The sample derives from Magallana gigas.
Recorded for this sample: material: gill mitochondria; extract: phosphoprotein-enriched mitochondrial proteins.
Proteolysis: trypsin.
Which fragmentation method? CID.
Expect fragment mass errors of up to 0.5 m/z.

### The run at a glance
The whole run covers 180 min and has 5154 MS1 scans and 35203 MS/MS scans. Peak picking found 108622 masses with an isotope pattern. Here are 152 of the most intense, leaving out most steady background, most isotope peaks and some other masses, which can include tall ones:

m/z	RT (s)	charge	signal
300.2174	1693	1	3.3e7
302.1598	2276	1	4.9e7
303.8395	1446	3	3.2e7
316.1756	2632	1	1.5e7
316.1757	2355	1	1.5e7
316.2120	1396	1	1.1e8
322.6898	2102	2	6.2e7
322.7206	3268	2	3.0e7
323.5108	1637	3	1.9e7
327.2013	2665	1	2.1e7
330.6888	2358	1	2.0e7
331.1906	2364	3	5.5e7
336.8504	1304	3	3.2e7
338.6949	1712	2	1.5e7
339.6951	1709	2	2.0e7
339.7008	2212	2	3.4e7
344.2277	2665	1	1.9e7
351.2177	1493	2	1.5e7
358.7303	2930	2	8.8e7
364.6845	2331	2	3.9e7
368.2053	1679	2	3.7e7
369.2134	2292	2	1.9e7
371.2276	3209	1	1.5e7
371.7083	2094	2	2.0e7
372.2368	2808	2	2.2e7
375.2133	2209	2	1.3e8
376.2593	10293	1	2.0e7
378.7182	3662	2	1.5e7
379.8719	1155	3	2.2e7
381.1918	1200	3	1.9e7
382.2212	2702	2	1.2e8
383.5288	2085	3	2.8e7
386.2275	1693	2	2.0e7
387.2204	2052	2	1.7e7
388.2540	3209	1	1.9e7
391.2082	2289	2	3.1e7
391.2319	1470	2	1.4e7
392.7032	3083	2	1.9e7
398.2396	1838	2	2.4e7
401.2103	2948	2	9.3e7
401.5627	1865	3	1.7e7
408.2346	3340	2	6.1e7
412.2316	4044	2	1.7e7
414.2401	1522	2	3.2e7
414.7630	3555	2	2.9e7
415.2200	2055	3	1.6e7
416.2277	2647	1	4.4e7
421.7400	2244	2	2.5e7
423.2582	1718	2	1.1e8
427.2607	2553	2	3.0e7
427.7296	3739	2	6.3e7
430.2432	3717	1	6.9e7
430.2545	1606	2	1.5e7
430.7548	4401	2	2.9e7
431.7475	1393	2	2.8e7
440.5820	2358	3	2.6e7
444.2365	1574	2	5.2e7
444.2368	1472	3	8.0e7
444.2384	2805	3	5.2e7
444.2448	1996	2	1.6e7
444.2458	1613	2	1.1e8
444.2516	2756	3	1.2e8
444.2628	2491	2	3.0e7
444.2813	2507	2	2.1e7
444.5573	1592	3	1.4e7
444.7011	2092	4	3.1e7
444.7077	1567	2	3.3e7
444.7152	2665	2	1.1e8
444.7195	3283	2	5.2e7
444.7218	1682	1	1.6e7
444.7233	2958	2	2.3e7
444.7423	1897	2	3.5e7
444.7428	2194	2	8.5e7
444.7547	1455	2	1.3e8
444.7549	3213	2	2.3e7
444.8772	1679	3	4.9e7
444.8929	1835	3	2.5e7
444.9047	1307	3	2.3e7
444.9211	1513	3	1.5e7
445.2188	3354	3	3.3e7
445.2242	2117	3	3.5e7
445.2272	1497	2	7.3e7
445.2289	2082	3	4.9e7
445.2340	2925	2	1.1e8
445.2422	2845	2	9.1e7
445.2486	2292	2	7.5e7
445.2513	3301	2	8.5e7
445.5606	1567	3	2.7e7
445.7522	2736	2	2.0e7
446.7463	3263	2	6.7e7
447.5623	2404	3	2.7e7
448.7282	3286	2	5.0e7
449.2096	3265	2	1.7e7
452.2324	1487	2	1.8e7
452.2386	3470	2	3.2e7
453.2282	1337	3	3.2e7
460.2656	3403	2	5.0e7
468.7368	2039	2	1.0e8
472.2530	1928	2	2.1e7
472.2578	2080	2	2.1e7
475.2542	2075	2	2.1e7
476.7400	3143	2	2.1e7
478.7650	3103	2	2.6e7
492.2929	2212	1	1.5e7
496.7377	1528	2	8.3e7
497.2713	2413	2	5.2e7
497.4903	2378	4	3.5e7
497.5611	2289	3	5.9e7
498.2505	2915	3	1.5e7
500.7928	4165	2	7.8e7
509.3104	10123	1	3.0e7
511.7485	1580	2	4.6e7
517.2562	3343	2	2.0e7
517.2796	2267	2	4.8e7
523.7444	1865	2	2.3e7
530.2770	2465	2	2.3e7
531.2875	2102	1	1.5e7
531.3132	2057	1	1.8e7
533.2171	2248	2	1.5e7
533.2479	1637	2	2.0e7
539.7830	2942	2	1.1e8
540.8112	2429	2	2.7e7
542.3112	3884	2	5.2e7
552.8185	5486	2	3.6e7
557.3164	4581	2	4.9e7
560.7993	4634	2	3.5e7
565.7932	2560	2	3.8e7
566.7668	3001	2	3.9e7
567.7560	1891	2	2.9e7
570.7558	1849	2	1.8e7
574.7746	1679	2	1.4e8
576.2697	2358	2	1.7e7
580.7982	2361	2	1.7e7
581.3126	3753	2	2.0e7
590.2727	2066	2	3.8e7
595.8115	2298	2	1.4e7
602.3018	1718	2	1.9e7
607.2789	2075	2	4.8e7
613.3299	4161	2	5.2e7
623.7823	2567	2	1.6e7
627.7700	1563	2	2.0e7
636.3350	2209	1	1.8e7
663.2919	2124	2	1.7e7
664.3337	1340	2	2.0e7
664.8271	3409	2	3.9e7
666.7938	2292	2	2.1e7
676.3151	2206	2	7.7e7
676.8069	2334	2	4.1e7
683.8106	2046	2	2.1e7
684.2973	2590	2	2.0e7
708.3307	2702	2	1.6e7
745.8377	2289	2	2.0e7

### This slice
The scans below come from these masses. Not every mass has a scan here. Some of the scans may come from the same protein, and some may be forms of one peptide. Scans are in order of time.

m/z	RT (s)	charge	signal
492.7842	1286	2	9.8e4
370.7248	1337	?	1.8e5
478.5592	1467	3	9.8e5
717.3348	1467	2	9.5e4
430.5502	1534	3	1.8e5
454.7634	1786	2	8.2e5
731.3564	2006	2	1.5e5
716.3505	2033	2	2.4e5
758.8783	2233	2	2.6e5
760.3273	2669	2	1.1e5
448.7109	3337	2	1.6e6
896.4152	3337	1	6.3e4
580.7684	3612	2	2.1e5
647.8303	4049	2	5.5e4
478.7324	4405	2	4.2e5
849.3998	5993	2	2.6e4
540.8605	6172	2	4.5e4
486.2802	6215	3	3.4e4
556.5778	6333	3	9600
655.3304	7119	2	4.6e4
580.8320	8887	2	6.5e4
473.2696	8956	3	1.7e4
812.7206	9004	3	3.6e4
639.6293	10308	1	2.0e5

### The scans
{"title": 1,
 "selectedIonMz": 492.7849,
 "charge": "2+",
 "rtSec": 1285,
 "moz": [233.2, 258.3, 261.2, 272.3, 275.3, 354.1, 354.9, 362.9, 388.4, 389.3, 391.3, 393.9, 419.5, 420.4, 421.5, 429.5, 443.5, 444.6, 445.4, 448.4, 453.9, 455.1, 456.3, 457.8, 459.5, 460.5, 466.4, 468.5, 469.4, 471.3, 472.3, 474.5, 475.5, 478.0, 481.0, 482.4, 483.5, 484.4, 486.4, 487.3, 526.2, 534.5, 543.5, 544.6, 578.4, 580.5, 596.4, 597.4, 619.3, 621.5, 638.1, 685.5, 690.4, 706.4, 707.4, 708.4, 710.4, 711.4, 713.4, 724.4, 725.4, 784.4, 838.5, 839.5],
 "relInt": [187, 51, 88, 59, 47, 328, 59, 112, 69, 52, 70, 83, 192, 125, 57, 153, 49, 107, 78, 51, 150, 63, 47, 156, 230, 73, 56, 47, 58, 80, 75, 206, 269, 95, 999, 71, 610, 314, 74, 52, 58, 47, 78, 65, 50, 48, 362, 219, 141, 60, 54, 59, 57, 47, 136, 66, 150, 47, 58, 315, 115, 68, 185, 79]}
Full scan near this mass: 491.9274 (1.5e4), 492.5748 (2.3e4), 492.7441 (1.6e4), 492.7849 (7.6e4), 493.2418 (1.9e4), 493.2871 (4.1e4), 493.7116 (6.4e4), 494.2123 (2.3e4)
Ion assignments:
y2+ 275.3
y3+ 388.4
y5+ 596.4
y6+ 724.4
y6++ 362.9
y7++ 419.5
b2+ 261.2
b5+ 597.4
b6+ 710.4
b7+ 838.5
y2-NH3+ 258.3
y5-H2O+ 578.4
y6-H2O+ 706.4
y6-NH3+ 707.4
a2+ 233.2
prec-H2O++ 483.5
y6-NH3+ 13C 708.4
b6+ 13C 711.4
y6+ 13C 725.4
b7+ 13C 839.5
Shortlist:
1. FLQHAIQK - 99%
Protein: EF-hand domain-containing protein (A0A8W8HVX8, Magallana gigas)

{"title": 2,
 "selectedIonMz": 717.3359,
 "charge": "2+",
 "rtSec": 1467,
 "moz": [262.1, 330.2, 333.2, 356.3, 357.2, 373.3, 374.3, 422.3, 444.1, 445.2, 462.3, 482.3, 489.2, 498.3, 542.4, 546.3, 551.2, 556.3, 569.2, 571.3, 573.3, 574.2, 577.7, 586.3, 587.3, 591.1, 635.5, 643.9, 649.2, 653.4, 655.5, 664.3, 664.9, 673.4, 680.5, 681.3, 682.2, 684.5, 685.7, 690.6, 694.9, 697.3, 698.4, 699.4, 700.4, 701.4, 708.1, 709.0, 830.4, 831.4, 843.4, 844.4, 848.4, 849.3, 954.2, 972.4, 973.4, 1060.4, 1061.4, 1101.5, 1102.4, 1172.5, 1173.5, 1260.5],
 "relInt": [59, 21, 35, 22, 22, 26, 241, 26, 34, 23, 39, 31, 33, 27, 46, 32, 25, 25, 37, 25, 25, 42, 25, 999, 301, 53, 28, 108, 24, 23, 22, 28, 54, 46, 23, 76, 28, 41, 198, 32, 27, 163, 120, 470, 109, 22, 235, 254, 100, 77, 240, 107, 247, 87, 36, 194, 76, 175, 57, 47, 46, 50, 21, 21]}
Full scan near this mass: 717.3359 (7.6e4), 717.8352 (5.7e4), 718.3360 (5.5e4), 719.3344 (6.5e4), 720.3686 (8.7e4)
Ion assignments:
y3+ 374.3
y4+ 489.2
y5+ 586.3
y7+ 843.4
y7++ 422.3
y8+ 972.4
y9+ 1101.5
y9++ 551.2
y10+ 1172.5
y11++ 643.9
b2+ 262.1
b3+ 333.2
b4+ 462.3
b5+ 591.1
b7+ 848.4
b9+ 1060.4
y5-NH3+ 569.2
y6-H2O+ 697.3
b4-H2O+ 444.1
b5-H2O+ 573.3
b5-NH3+ 574.2
b7-H2O+ 830.4
prec-H2O++ 708.1
y5+ 13C 587.3
y7+ 13C 844.4
b7+ 13C 849.3
y8+ 13C 973.4
b9+ 13C 1061.4
y10+ 13C 1173.5
Shortlist:
1. FNAEEKEPDQAR - 99%
Protein: Small ribosomal subunit protein mS23 (CGI_10003034, K1PSU9, Magallana gigas)

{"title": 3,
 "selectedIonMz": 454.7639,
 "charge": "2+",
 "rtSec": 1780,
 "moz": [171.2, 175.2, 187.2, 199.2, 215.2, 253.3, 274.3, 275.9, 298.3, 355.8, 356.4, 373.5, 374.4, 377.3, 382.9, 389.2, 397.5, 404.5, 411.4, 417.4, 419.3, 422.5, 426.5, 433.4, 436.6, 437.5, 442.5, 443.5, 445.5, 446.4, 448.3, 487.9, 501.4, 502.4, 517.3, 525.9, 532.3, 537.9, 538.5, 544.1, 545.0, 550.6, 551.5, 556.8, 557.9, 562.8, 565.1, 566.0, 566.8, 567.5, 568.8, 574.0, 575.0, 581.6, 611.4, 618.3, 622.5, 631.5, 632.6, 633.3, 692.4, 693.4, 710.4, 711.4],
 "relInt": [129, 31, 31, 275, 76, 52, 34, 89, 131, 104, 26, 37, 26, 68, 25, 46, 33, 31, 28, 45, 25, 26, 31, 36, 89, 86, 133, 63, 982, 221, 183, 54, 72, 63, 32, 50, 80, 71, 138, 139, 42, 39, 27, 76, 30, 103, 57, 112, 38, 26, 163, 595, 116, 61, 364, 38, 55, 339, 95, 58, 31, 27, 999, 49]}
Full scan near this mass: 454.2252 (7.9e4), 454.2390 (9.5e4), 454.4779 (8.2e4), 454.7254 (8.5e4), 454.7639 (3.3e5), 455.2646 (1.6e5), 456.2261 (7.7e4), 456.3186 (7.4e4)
Ion assignments:
y1+ 175.2
y3+ 377.3
y4+ 448.3
y5+ 611.4
y6+ 710.4
y6++ 355.8
b2+ 199.2
b3+ 298.3
b5+ 532.3
y6-H2O+ 692.4
a2+ 171.2
prec-H2O++ 445.5
y6+ 13C 711.4
Shortlist:
1. VVVYATTR - 99%
Protein: Neuroglian (A0A8W8LSE8, Magallana gigas)

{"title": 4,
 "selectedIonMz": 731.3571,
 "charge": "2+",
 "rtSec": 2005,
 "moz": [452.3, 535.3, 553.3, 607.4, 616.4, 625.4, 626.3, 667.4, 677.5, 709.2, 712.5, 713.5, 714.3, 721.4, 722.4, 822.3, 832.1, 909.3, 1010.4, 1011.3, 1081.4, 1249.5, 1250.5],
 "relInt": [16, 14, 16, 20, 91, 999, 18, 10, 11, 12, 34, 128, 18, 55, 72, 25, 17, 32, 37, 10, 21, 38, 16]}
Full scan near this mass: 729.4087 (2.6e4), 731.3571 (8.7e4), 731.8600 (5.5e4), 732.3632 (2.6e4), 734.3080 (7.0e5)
Ion assignments:
y7+ 721.4
y8+ 822.3
y9+ 909.3
y10+ 1010.4
y11+ 1081.4
y13+ 1249.5
y13++ 625.4
b5+ 452.3
b6+ 553.3
y13-H2O++ 616.4
a8+ 713.5
prec-H2O++ 722.4
y10+ 13C 1011.3
y13+ 13C 1250.5
Shortlist:
1. VLPAATSTGEEDSGK - 99%
Protein: Neuroglian (A0A8W8LSE8, Magallana gigas)

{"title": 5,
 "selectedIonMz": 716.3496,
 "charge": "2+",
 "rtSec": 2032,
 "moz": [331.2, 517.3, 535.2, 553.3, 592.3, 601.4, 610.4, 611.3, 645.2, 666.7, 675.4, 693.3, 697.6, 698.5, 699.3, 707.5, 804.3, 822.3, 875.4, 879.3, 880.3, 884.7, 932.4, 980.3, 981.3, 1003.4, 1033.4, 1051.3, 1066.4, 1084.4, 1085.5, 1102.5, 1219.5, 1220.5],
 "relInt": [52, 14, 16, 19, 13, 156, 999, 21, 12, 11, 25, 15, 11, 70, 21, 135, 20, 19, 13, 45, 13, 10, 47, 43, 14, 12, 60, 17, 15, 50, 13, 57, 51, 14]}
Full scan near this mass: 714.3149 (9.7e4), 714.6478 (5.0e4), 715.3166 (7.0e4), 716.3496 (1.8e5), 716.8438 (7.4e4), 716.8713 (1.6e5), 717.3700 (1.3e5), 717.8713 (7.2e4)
Ion assignments:
y10+ 980.3
y13+ 1219.5
b6+ 553.3
b7+ 610.4
y8-H2O+ 804.3
y11-H2O+ 1033.4
y13-H2O++ 601.4
b7-H2O+ 592.3
b8-H2O+ 693.3
prec-H2O++ 707.5
b7+ 13C 611.3
y10+ 13C 981.3
y13+ 13C 1220.5
Shortlist:
1. VLPAATGTGEEDSGK - 99%
Protein: a variant or close relative of Neuroglian (A0A8W8LSE8, Magallana gigas)

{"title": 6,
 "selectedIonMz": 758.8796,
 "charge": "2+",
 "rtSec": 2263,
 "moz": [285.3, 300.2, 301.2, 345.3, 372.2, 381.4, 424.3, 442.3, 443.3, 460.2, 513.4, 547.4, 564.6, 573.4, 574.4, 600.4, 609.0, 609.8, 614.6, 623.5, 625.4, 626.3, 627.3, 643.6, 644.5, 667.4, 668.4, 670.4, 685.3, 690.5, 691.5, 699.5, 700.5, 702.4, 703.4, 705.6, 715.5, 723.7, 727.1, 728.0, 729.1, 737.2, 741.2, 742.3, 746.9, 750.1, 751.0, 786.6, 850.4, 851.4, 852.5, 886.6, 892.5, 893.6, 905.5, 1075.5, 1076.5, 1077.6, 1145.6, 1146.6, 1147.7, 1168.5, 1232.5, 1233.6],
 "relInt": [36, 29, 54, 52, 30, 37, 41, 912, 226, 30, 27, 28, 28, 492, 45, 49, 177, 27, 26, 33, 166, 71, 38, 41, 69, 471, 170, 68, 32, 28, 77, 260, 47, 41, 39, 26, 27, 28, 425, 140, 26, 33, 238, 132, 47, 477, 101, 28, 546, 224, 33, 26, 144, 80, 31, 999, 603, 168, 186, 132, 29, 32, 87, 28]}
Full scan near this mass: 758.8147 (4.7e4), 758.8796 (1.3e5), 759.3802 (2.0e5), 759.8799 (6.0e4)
Ion assignments:
y3+ 345.3
y4+ 442.3
y5+ 513.4
y7+ 667.4
y10+ 892.5
y12+ 1145.6
y12++ 573.4
y13++ 609.0
y14++ 644.5
b3+ 301.2
b4+ 372.2
b6+ 625.4
b9+ 850.4
b12+ 1075.5
b15++ 699.5
y4-H2O+ 424.3
prec-H2O++ 750.1
y4+ 13C 443.3
b6+ 13C 626.3
y7+ 13C 668.4
b9+ 13C 851.4
y10+ 13C 893.6
b12+ 13C 1076.5
y12+ 13C 1146.6
Shortlist:
1. DNAAPRPGAPGAPPQT - 99%
Protein: 40S ribosomal protein S26 (A0A8W8LIQ3, Magallana gigas)

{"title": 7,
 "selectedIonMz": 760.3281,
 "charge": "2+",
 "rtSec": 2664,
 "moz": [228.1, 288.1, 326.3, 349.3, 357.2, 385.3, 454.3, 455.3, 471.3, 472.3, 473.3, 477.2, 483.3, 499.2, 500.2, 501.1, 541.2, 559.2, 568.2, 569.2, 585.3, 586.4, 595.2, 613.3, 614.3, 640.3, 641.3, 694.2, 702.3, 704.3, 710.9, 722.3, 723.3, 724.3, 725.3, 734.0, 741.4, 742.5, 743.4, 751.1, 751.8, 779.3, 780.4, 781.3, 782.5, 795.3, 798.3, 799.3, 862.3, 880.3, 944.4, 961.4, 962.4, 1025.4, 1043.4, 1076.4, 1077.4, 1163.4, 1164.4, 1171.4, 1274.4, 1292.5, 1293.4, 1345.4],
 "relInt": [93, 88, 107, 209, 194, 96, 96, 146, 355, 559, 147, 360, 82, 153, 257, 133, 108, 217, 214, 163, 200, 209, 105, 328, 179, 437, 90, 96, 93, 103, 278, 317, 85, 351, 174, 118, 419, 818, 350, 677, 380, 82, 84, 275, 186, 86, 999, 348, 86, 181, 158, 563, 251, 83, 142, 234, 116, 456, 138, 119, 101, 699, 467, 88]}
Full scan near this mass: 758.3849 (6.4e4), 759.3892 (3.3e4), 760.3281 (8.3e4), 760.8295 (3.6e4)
Ion assignments:
y2+ 349.3
y3+ 477.2
y4+ 640.3
y5+ 741.4
y6+ 798.3
y7+ 961.4
y8+ 1076.4
y9+ 1163.4
y10+ 1292.5
y11++ 710.9
b2+ 228.1
b3+ 357.2
b5+ 559.2
b6+ 722.3
b7+ 779.3
b8+ 880.3
b9+ 1043.4
b10+ 1171.4
b11+ 1345.4
y6-NH3+ 781.3
y7-NH3+ 944.4
y10-H2O+ 1274.4
b5-H2O+ 541.2
b6-H2O+ 704.3
b8-H2O+ 862.3
b9-H2O+ 1025.4
a6+ 694.2
prec-H2O++ 751.1
y4+ 13C 641.3
b6+ 13C 723.3
y6+ 13C 799.3
y7+ 13C 962.4
y8+ 13C 1077.4
y9+ 13C 1164.4
y10+ 13C 1293.4
Shortlist:
1. VQESDYGTYQC[Propionamide]R - 90%
Protein: Neuroglian (A0A8W8LSE8, Magallana gigas)

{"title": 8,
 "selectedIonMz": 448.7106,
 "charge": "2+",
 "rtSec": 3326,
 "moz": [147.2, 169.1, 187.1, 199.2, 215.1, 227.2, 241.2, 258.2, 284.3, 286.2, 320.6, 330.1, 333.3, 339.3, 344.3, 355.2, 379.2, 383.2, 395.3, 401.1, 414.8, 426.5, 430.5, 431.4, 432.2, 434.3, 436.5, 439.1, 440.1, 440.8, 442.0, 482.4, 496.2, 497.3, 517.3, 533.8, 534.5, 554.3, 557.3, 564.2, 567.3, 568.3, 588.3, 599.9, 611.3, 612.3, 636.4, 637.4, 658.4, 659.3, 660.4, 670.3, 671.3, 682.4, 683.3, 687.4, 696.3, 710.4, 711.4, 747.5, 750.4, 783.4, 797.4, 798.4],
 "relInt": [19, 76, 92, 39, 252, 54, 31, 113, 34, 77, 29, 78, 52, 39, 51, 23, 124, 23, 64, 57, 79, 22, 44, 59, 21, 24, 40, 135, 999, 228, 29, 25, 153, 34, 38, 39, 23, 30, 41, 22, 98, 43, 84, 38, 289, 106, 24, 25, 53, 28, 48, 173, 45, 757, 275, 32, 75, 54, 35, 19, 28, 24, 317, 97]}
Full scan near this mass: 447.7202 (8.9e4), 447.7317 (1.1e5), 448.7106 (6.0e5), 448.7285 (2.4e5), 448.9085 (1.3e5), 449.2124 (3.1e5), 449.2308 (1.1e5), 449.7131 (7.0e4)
Ion assignments:
y1+ 147.2
y3+ 496.2
y4+ 567.3
y5+ 682.4
y6+ 797.4
b2+ 215.1
b3+ 330.1
b4+ 401.1
b5+ 564.2
b6+ 750.4
b4-H2O+ 383.2
a2+ 187.1
prec-H2O++ 440.1
y3+ 13C 497.3
y4+ 13C 568.3
y5+ 13C 683.3
y6+ 13C 798.4
Shortlist:
1. VDDAYWK - 99%
Protein: Heat shock 70 kDa protein 12B (CGI_10005614, K1PZL9, Magallana gigas)

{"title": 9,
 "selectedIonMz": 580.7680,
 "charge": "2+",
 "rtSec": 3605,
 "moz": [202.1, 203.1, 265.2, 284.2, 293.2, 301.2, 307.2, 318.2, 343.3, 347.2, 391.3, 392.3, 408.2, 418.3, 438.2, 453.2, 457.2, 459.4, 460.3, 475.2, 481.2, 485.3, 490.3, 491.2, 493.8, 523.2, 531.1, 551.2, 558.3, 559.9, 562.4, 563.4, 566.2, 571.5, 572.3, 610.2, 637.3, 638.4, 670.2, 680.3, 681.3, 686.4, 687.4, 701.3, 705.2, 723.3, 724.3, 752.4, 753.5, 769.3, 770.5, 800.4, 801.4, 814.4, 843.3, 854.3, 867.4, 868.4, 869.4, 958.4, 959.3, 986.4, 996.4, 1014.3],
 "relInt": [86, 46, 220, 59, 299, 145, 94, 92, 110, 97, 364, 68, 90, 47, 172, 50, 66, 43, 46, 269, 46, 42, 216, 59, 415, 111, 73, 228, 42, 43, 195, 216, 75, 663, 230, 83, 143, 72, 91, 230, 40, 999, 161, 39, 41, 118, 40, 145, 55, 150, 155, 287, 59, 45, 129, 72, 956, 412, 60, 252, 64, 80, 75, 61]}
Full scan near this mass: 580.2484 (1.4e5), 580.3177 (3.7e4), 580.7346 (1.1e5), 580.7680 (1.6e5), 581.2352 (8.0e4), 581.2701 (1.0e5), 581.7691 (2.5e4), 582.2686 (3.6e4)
Ion assignments:
y3+ 347.2
y4+ 460.3
y6+ 686.4
y7+ 800.4
y8++ 493.8
b4+ 475.2
b6+ 701.3
b7+ 814.4
b3-H2O+ 343.3
b4-H2O+ 457.2
b8-NH3+ 854.3
y8+ or b9+ 986.4
prec-H2O++ 571.5
y6+ 13C 687.4
y7+ 13C 801.4
Shortlist:
1. SSWNPELGDR - 99%
Protein: Neuroglian (A0A8W8LSE8, Magallana gigas)

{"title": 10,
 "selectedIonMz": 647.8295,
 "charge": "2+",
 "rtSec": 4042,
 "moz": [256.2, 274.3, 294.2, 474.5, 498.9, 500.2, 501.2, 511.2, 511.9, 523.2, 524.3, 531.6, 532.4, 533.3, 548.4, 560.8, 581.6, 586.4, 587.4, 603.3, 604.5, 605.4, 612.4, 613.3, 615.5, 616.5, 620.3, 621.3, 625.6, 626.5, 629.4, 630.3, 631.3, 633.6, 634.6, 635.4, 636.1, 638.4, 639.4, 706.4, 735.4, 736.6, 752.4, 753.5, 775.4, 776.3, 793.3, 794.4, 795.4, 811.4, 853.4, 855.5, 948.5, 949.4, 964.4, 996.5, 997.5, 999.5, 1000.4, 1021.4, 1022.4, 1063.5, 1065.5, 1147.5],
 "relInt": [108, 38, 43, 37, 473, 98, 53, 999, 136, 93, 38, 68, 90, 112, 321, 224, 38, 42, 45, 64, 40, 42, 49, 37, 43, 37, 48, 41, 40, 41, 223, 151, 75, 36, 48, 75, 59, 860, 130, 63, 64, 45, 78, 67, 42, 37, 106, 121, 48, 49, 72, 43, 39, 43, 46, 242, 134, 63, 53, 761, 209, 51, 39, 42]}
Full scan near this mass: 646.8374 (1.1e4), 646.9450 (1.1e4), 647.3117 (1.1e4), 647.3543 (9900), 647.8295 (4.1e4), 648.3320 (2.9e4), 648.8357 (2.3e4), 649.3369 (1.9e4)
Ion assignments:
y5+ 605.4
y6+ 706.4
y7+ 853.4
y9+ 1021.4
y9++ 511.2
y10++ 560.8
b3+ 274.3
b9+ 948.5
y5-H2O+ 587.4
b3-H2O+ 256.2
prec-H2O++ 638.4
y9+ 13C 1022.4
Shortlist:
1. SSVPAFTEEVTK - 85%
Protein: 1-phosphatidylinositol-4,5-bisphosphate phosphodiesterase beta-4 (CGI_10002701, K1PTG0, Magallana gigas)

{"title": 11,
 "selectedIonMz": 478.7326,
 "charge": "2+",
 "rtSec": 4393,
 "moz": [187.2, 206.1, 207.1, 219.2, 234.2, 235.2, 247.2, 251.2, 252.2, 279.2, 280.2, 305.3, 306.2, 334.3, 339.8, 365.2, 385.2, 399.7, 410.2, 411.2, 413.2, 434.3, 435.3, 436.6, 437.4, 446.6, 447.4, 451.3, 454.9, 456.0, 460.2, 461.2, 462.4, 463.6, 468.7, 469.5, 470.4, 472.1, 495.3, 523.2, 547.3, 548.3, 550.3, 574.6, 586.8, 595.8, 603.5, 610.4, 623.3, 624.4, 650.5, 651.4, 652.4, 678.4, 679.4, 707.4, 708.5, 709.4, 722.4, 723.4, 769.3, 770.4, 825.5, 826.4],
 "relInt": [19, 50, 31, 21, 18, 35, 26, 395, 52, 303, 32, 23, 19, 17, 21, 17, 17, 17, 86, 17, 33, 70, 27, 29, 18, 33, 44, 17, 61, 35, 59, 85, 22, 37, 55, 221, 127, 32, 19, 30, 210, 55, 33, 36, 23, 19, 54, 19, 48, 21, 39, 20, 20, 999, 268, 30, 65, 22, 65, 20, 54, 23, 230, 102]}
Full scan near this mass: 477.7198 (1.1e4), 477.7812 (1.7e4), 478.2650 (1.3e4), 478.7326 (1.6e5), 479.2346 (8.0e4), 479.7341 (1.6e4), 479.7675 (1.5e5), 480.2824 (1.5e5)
Ion assignments:
y2+ 234.2
y3+ 305.3
y4+ 434.3
y5+ 547.3
y6+ 678.4
y7+ 825.5
b2+ 279.2
b3+ 410.2
b4+ 523.2
a2+ 251.2
prec-H2O++ 469.5
b3+ 13C 411.2
y4+ 13C 435.3
y5+ 13C 548.3
y6+ 13C 679.4
y7+ 13C 826.4
Shortlist:
1. MFMIEASK - 99%
Protein: Heat shock 70 kDa protein 12B (CGI_10005614, K1PZL9, Magallana gigas)

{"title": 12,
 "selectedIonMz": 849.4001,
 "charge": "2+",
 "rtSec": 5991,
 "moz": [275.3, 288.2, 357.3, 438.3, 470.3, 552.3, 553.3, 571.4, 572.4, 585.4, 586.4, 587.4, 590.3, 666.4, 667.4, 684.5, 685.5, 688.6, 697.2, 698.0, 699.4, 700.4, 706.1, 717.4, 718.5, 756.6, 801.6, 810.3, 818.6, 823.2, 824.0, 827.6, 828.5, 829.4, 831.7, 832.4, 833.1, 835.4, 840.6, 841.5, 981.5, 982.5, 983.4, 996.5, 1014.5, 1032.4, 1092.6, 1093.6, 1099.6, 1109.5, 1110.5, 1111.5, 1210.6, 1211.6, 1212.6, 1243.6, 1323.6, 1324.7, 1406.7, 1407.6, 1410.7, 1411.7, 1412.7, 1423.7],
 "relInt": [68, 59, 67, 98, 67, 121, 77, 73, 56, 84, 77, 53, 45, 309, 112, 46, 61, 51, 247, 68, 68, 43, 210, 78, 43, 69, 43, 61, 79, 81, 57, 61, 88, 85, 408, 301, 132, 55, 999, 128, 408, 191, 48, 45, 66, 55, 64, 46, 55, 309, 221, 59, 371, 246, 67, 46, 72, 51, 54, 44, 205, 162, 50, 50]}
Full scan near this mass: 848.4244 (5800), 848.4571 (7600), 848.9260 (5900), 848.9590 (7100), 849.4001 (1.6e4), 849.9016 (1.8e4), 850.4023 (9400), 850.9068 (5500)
Ion assignments:
y3+ 275.3
y4+ 438.3
y5+ 552.3
y6+ 666.4
y8+ 981.5
y9+ 1109.5
y10+ 1210.6
y11+ 1323.6
y12+ 1410.7
y12++ 706.1
b2+ 288.2
b6+ 717.4
b8+ 1032.4
b11+ 1423.7
y7-NH3+ 835.4
y9-NH3+ 1092.6
y12-H2O++ 697.2
b3-H2O+ 357.3
b4-H2O+ 470.3
b5-H2O+ 571.4
b6-H2O+ 699.4
b7-H2O+ 828.5
b8-H2O+ 1014.5
b10-NH3+ 1243.6
b11-NH3+ 1406.7
prec-H2O++ 840.6
y6+ 13C 667.4
b6+ 13C 718.5
y8+ 13C 982.5
y9-NH3+ 13C 1093.6
y9+ 13C 1110.5
y10+ 13C 1211.6
y11+ 13C 1324.7
b11-NH3+ 13C 1407.6
y12+ 13C 1411.7
Shortlist:
1. WTSLTQEWNNYGAK - 99%
Protein: EF-hand domain-containing protein (A0A8W8HVX8, Magallana gigas)

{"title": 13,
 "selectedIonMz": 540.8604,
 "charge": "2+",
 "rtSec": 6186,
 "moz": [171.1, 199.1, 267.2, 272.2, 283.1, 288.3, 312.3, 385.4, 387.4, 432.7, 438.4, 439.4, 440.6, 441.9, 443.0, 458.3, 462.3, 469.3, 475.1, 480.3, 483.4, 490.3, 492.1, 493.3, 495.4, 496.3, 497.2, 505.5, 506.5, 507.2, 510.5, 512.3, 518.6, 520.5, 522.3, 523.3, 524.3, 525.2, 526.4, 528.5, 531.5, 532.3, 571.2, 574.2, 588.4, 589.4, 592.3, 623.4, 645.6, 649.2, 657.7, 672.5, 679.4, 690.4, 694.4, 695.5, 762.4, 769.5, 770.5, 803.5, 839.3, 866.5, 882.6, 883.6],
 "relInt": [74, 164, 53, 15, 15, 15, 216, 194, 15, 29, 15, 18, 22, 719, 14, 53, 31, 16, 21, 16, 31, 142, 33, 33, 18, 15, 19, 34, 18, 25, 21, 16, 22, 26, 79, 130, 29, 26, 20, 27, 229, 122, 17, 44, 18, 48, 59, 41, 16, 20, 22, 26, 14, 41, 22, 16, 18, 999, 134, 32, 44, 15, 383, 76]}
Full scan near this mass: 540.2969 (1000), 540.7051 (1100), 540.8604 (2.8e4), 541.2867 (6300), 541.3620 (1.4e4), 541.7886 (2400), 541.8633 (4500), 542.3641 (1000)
Ion assignments:
y2+ 288.3
y4+ 458.3
y6+ 672.5
y7+ 769.5
y7++ 385.4
y8+ 882.6
y8++ 441.9
b2+ 199.1
b3+ 312.3
b5+ 510.5
b6+ 623.4
b7+ 694.4
a2+ 171.1
y7+ 13C 770.5
y8+ 13C 883.6
Shortlist:
1. VVLPTLAVIR - 99%
Protein: 1-phosphatidylinositol-4,5-bisphosphate phosphodiesterase beta-4 (CGI_10002701, K1PTG0, Magallana gigas)

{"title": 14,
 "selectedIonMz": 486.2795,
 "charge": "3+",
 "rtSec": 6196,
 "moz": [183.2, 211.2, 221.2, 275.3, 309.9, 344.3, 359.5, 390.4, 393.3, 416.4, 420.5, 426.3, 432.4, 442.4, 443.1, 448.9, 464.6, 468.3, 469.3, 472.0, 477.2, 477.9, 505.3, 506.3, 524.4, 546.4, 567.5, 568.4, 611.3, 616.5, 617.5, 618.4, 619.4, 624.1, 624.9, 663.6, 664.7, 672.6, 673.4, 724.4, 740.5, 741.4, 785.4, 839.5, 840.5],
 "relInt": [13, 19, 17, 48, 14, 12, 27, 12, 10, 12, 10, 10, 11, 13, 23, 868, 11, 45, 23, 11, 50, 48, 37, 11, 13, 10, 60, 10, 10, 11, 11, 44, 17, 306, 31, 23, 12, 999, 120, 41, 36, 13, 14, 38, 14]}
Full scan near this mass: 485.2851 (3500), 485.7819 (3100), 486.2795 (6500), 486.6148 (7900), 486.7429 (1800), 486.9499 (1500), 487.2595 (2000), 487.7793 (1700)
Ion assignments:
y2+ 275.3
y4+ 505.3
y5+ 618.4
y6++ 359.5
y10++ 567.5
y11++ 624.1
y12++ 672.6
y12+++ 448.9
b7+ 740.5
b8+ 839.5
y12-H2O++ 663.6
y4+ 13C 506.3
y5+ 13C 619.4
b7+ 13C 741.4
b8+ 13C 840.5
Shortlist:
1. IPLSLSEVLDDKK - 99%
Protein: a variant or close relative of Heat shock 70 kDa protein 12B (CGI_10005614, K1PZL9, Magallana gigas)

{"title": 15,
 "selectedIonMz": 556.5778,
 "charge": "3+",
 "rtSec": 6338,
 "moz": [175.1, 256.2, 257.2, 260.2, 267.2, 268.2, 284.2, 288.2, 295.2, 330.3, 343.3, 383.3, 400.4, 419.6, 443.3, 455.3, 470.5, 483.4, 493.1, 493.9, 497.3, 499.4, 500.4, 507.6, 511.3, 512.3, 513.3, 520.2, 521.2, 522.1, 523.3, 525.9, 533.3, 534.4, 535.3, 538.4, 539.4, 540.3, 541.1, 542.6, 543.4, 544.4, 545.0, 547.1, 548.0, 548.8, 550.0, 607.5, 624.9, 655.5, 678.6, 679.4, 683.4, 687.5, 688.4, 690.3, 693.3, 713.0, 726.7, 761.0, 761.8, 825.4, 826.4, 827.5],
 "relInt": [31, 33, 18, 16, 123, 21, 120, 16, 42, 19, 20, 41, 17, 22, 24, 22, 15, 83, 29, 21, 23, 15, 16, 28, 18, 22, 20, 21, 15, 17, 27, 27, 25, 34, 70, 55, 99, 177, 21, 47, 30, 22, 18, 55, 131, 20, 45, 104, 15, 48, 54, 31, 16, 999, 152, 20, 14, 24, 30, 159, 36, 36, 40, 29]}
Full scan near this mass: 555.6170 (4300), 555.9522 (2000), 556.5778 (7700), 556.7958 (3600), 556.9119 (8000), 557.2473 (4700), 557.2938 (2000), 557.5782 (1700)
Ion assignments:
y1+ 175.1
y9++ 550.0
y10++ 607.5
y11++ 687.5
y12++ 761.0
b2+ 295.2
b3+ 455.3
a2+ 267.2
Shortlist:
1. FFC[Carbamidomethyl]DLFGEDSM[Oxidation]KR - 99%
Protein: Heat shock 70 kDa protein 12B (CGI_10005614, K1PZL9, Magallana gigas)

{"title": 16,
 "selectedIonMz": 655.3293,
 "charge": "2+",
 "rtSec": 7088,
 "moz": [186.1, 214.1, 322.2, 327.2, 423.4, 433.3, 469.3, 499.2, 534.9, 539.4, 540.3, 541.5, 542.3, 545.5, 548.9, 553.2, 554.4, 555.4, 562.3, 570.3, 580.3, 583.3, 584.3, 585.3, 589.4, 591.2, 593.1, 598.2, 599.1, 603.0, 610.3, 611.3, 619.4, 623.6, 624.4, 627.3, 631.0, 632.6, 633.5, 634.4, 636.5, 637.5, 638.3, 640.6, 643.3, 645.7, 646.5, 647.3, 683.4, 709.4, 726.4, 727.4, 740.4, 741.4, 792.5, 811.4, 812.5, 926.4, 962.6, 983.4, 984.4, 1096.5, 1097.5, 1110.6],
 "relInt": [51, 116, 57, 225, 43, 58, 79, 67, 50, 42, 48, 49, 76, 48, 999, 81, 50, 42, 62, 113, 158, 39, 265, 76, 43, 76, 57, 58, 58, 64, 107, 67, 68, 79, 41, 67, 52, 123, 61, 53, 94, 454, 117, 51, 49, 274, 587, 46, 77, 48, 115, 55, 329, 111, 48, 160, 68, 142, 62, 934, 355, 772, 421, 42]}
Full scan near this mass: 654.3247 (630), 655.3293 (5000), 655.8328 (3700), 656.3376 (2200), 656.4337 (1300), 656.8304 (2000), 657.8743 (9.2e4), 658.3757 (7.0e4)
Ion assignments:
y2+ 322.2
y3+ 469.3
y4+ 584.3
y5+ 683.4
y6+ 740.4
y7+ 811.4
y8+ 926.4
y9+ 983.4
y10+ 1096.5
y10++ 548.9
b2+ 214.1
b3+ 327.2
b5+ 499.2
b6+ 570.3
b7+ 627.3
b8+ 726.4
b6-NH3+ 553.2
b7-NH3+ 610.3
b8-NH3+ 709.4
a2+ 186.1
a6+ 542.3
prec-H2O++ 646.5
y4+ 13C 585.3
b8+ 13C 727.4
y6+ 13C 741.4
y7+ 13C 812.5
y9+ 13C 984.4
y10+ 13C 1097.5
Shortlist:
1. NVIGDAGVDFFR - 99%
Protein: EF-hand domain-containing protein (A0A8W8HVX8, Magallana gigas)

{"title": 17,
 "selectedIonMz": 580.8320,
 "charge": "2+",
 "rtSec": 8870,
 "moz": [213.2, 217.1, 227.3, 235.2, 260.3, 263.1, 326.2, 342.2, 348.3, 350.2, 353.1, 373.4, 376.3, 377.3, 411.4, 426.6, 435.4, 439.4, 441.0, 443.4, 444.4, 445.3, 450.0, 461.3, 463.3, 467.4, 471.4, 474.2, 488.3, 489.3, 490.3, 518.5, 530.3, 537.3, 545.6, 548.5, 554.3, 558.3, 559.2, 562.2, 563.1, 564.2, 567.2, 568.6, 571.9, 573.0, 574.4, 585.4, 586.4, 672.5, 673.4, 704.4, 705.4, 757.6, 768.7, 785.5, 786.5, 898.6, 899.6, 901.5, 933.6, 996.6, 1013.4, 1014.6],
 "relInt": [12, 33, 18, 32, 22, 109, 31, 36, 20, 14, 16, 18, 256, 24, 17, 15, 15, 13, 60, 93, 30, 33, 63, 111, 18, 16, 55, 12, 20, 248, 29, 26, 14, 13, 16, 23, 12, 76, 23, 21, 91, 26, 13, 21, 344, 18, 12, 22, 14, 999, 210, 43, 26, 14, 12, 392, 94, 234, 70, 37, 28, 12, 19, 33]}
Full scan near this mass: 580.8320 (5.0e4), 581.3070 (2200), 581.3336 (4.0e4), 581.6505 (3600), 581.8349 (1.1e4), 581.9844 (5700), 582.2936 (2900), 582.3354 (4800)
Ion assignments:
y2+ 260.3
y5+ 585.4
y6+ 672.5
y7+ 785.5
y8+ 898.6
y8++ 450.0
b2+ 263.1
b3+ 376.3
b4+ 489.3
b6+ 673.4
b8+ 901.5
b9+ 1014.6
b5-H2O+ 558.3
a2+ 235.2
a3+ 348.3
a4+ 461.3
prec-H2O++ 571.9
b3+ 13C 377.3
b4+ 13C 490.3
b5-H2O+ 13C 559.2
y7+ 13C 786.5
y8+ 13C 899.6
Shortlist:
1. FDLLSPDILK - 99%
Protein: Heat shock 70 kDa protein 12B (CGI_10005614, K1PZL9, Magallana gigas)

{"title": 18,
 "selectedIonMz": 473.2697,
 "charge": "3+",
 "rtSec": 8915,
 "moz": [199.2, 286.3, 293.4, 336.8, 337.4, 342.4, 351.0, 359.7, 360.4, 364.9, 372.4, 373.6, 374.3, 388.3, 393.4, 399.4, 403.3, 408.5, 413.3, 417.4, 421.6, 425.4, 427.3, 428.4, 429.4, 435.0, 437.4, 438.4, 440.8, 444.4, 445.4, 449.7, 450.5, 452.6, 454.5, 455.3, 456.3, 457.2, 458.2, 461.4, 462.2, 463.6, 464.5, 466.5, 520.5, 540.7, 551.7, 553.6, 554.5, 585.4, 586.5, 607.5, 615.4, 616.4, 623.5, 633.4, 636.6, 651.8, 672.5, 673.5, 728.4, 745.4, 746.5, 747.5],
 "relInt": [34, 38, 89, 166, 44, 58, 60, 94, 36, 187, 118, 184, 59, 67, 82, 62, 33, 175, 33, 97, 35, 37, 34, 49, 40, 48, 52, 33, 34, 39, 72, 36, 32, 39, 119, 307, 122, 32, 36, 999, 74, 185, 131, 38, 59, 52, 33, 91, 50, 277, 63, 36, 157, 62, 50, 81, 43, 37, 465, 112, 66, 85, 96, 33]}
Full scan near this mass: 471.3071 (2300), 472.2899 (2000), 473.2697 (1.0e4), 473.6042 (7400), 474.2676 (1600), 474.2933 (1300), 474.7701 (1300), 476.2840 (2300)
Relative to scan 17, this peptide measures about 257.14 Da heavier. Shared peaks include that scan's y5+ and y6+. Shifted by that mass: that scan's b3+ to 633.4 (b5+ here), b4+ to 746.5 (b6+ here).
Ion assignments:
y5+ 585.4
y5++ 293.4
y6+ 672.5
y6++ 336.8
y7++ 393.4
b5+ 633.4
b6+ 746.5
b6++ 373.6
b7++ 417.4
b5-H2O+ 615.4
b6-H2O++ 364.9
b7-H2O++ 408.5
y5+ 13C 586.5
y6+ 13C 673.5
b6+ 13C 747.5
Shortlist:
1. EKFDLLSPDILK - 99%
Protein: Heat shock 70 kDa protein 12B (CGI_10005614, K1PZL9, Magallana gigas)

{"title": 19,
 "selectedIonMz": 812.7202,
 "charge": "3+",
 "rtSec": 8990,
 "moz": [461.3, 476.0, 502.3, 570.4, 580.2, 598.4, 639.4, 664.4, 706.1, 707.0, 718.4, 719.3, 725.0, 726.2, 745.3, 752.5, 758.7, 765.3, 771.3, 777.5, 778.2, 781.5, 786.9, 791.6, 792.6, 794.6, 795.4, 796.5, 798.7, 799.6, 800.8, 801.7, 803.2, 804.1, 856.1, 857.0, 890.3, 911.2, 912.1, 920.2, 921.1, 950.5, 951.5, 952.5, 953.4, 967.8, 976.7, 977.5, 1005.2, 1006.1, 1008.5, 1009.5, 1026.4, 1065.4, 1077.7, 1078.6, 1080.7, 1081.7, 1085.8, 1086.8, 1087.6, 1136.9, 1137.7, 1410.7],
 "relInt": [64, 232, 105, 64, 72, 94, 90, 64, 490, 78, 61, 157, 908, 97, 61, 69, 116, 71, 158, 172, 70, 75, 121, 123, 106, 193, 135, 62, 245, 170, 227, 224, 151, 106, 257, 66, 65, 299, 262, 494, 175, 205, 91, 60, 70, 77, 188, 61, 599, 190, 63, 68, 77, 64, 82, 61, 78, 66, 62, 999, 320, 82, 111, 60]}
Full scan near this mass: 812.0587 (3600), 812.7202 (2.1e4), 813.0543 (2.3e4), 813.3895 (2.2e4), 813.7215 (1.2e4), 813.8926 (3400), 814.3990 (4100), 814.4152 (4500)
Ion assignments:
y4+ 502.3
y5+ 639.4
y6+ 752.5
y8+ 950.5
y8++ 476.0
y9+ 1065.4
y12+ 1410.7
y12++ 706.1
y14++ 856.1
y15++ 920.2
y16++ 976.7
y17++ 1005.2
y18++ 1086.8
y18+++ 725.0
y19+++ 758.7
b5+ 598.4
b8+ 1026.4
y18-H2O++ 1077.7
b8-H2O+ 1008.5
b8-NH3+ 1009.5
y8+ 13C 951.5
Shortlist:
1. YTYGIQNWPTFDPTIHPEEK - 99%
Protein: Heat shock 70 kDa protein 12B (CGI_10005614, K1PZL9, Magallana gigas)

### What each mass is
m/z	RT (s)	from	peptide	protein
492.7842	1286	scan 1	FLQHAIQK	EF-hand domain-containing protein (A0A8W8HVX8)
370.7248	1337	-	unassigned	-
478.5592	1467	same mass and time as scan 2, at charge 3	FNAEEKEPDQAR	Small ribosomal subunit protein mS23 (K1PSU9)
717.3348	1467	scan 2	FNAEEKEPDQAR	Small ribosomal subunit protein mS23 (K1PSU9)
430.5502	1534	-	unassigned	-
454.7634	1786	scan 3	VVVYATTR	Neuroglian (A0A8W8LSE8)
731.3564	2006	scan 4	VLPAATSTGEEDSGK	Neuroglian (A0A8W8LSE8)
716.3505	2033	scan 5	VLPAATGTGEEDSGK	a variant or close relative of Neuroglian (A0A8W8LSE8)
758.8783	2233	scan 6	DNAAPRPGAPGAPPQT	40S ribosomal protein S26 (A0A8W8LIQ3)
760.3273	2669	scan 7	VQESDYGTYQC[Propionamide]R	Neuroglian (A0A8W8LSE8)
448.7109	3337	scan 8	VDDAYWK	Heat shock 70 kDa protein 12B (K1PZL9)
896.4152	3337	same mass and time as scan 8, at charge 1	VDDAYWK	Heat shock 70 kDa protein 12B (K1PZL9)
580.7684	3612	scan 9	SSWNPELGDR	Neuroglian (A0A8W8LSE8)
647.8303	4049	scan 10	SSVPAFTEEVTK	1-phosphatidylinositol-4,5-bisphosphate phosphodiesterase beta-4 (K1PTG0)
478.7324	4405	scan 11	MFMIEASK	Heat shock 70 kDa protein 12B (K1PZL9)
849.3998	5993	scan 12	WTSLTQEWNNYGAK	EF-hand domain-containing protein (A0A8W8HVX8)
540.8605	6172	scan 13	VVLPTLAVIR	1-phosphatidylinositol-4,5-bisphosphate phosphodiesterase beta-4 (K1PTG0)
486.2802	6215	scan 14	IPLSLSEVLDDKK	a variant or close relative of Heat shock 70 kDa protein 12B (K1PZL9)
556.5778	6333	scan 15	FFC[Carbamidomethyl]DLFGEDSM[Oxidation]KR	Heat shock 70 kDa protein 12B (K1PZL9)
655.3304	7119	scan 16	NVIGDAGVDFFR	EF-hand domain-containing protein (A0A8W8HVX8)
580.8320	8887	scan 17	FDLLSPDILK	Heat shock 70 kDa protein 12B (K1PZL9)
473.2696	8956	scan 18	EKFDLLSPDILK	Heat shock 70 kDa protein 12B (K1PZL9)
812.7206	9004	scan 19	YTYGIQNWPTFDPTIHPEEK	Heat shock 70 kDa protein 12B (K1PZL9)
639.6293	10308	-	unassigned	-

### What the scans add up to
- Scans 1, 12 and 16: 3 peptides of EF-hand domain-containing protein (A0A8W8HVX8, Magallana gigas). These scans cover residues 133-144, 226-239 and 639-646 of its 659 residues.
- Scans 3, 4, 5, 7 and 9: 5 peptides of Neuroglian (A0A8W8LSE8, Magallana gigas) or of its close relatives.
- Scans 8, 11, 14, 15, 17, 18 and 19: 7 peptides of Heat shock 70 kDa protein 12B (CGI_10005614, K1PZL9, Magallana gigas) or of its close relatives.
- Scans 10 and 13: 2 peptides of 1-phosphatidylinositol-4,5-bisphosphate phosphodiesterase beta-4 (CGI_10002701, K1PTG0, Magallana gigas). These scans cover residues 50-59 and 175-186 of its 320 residues.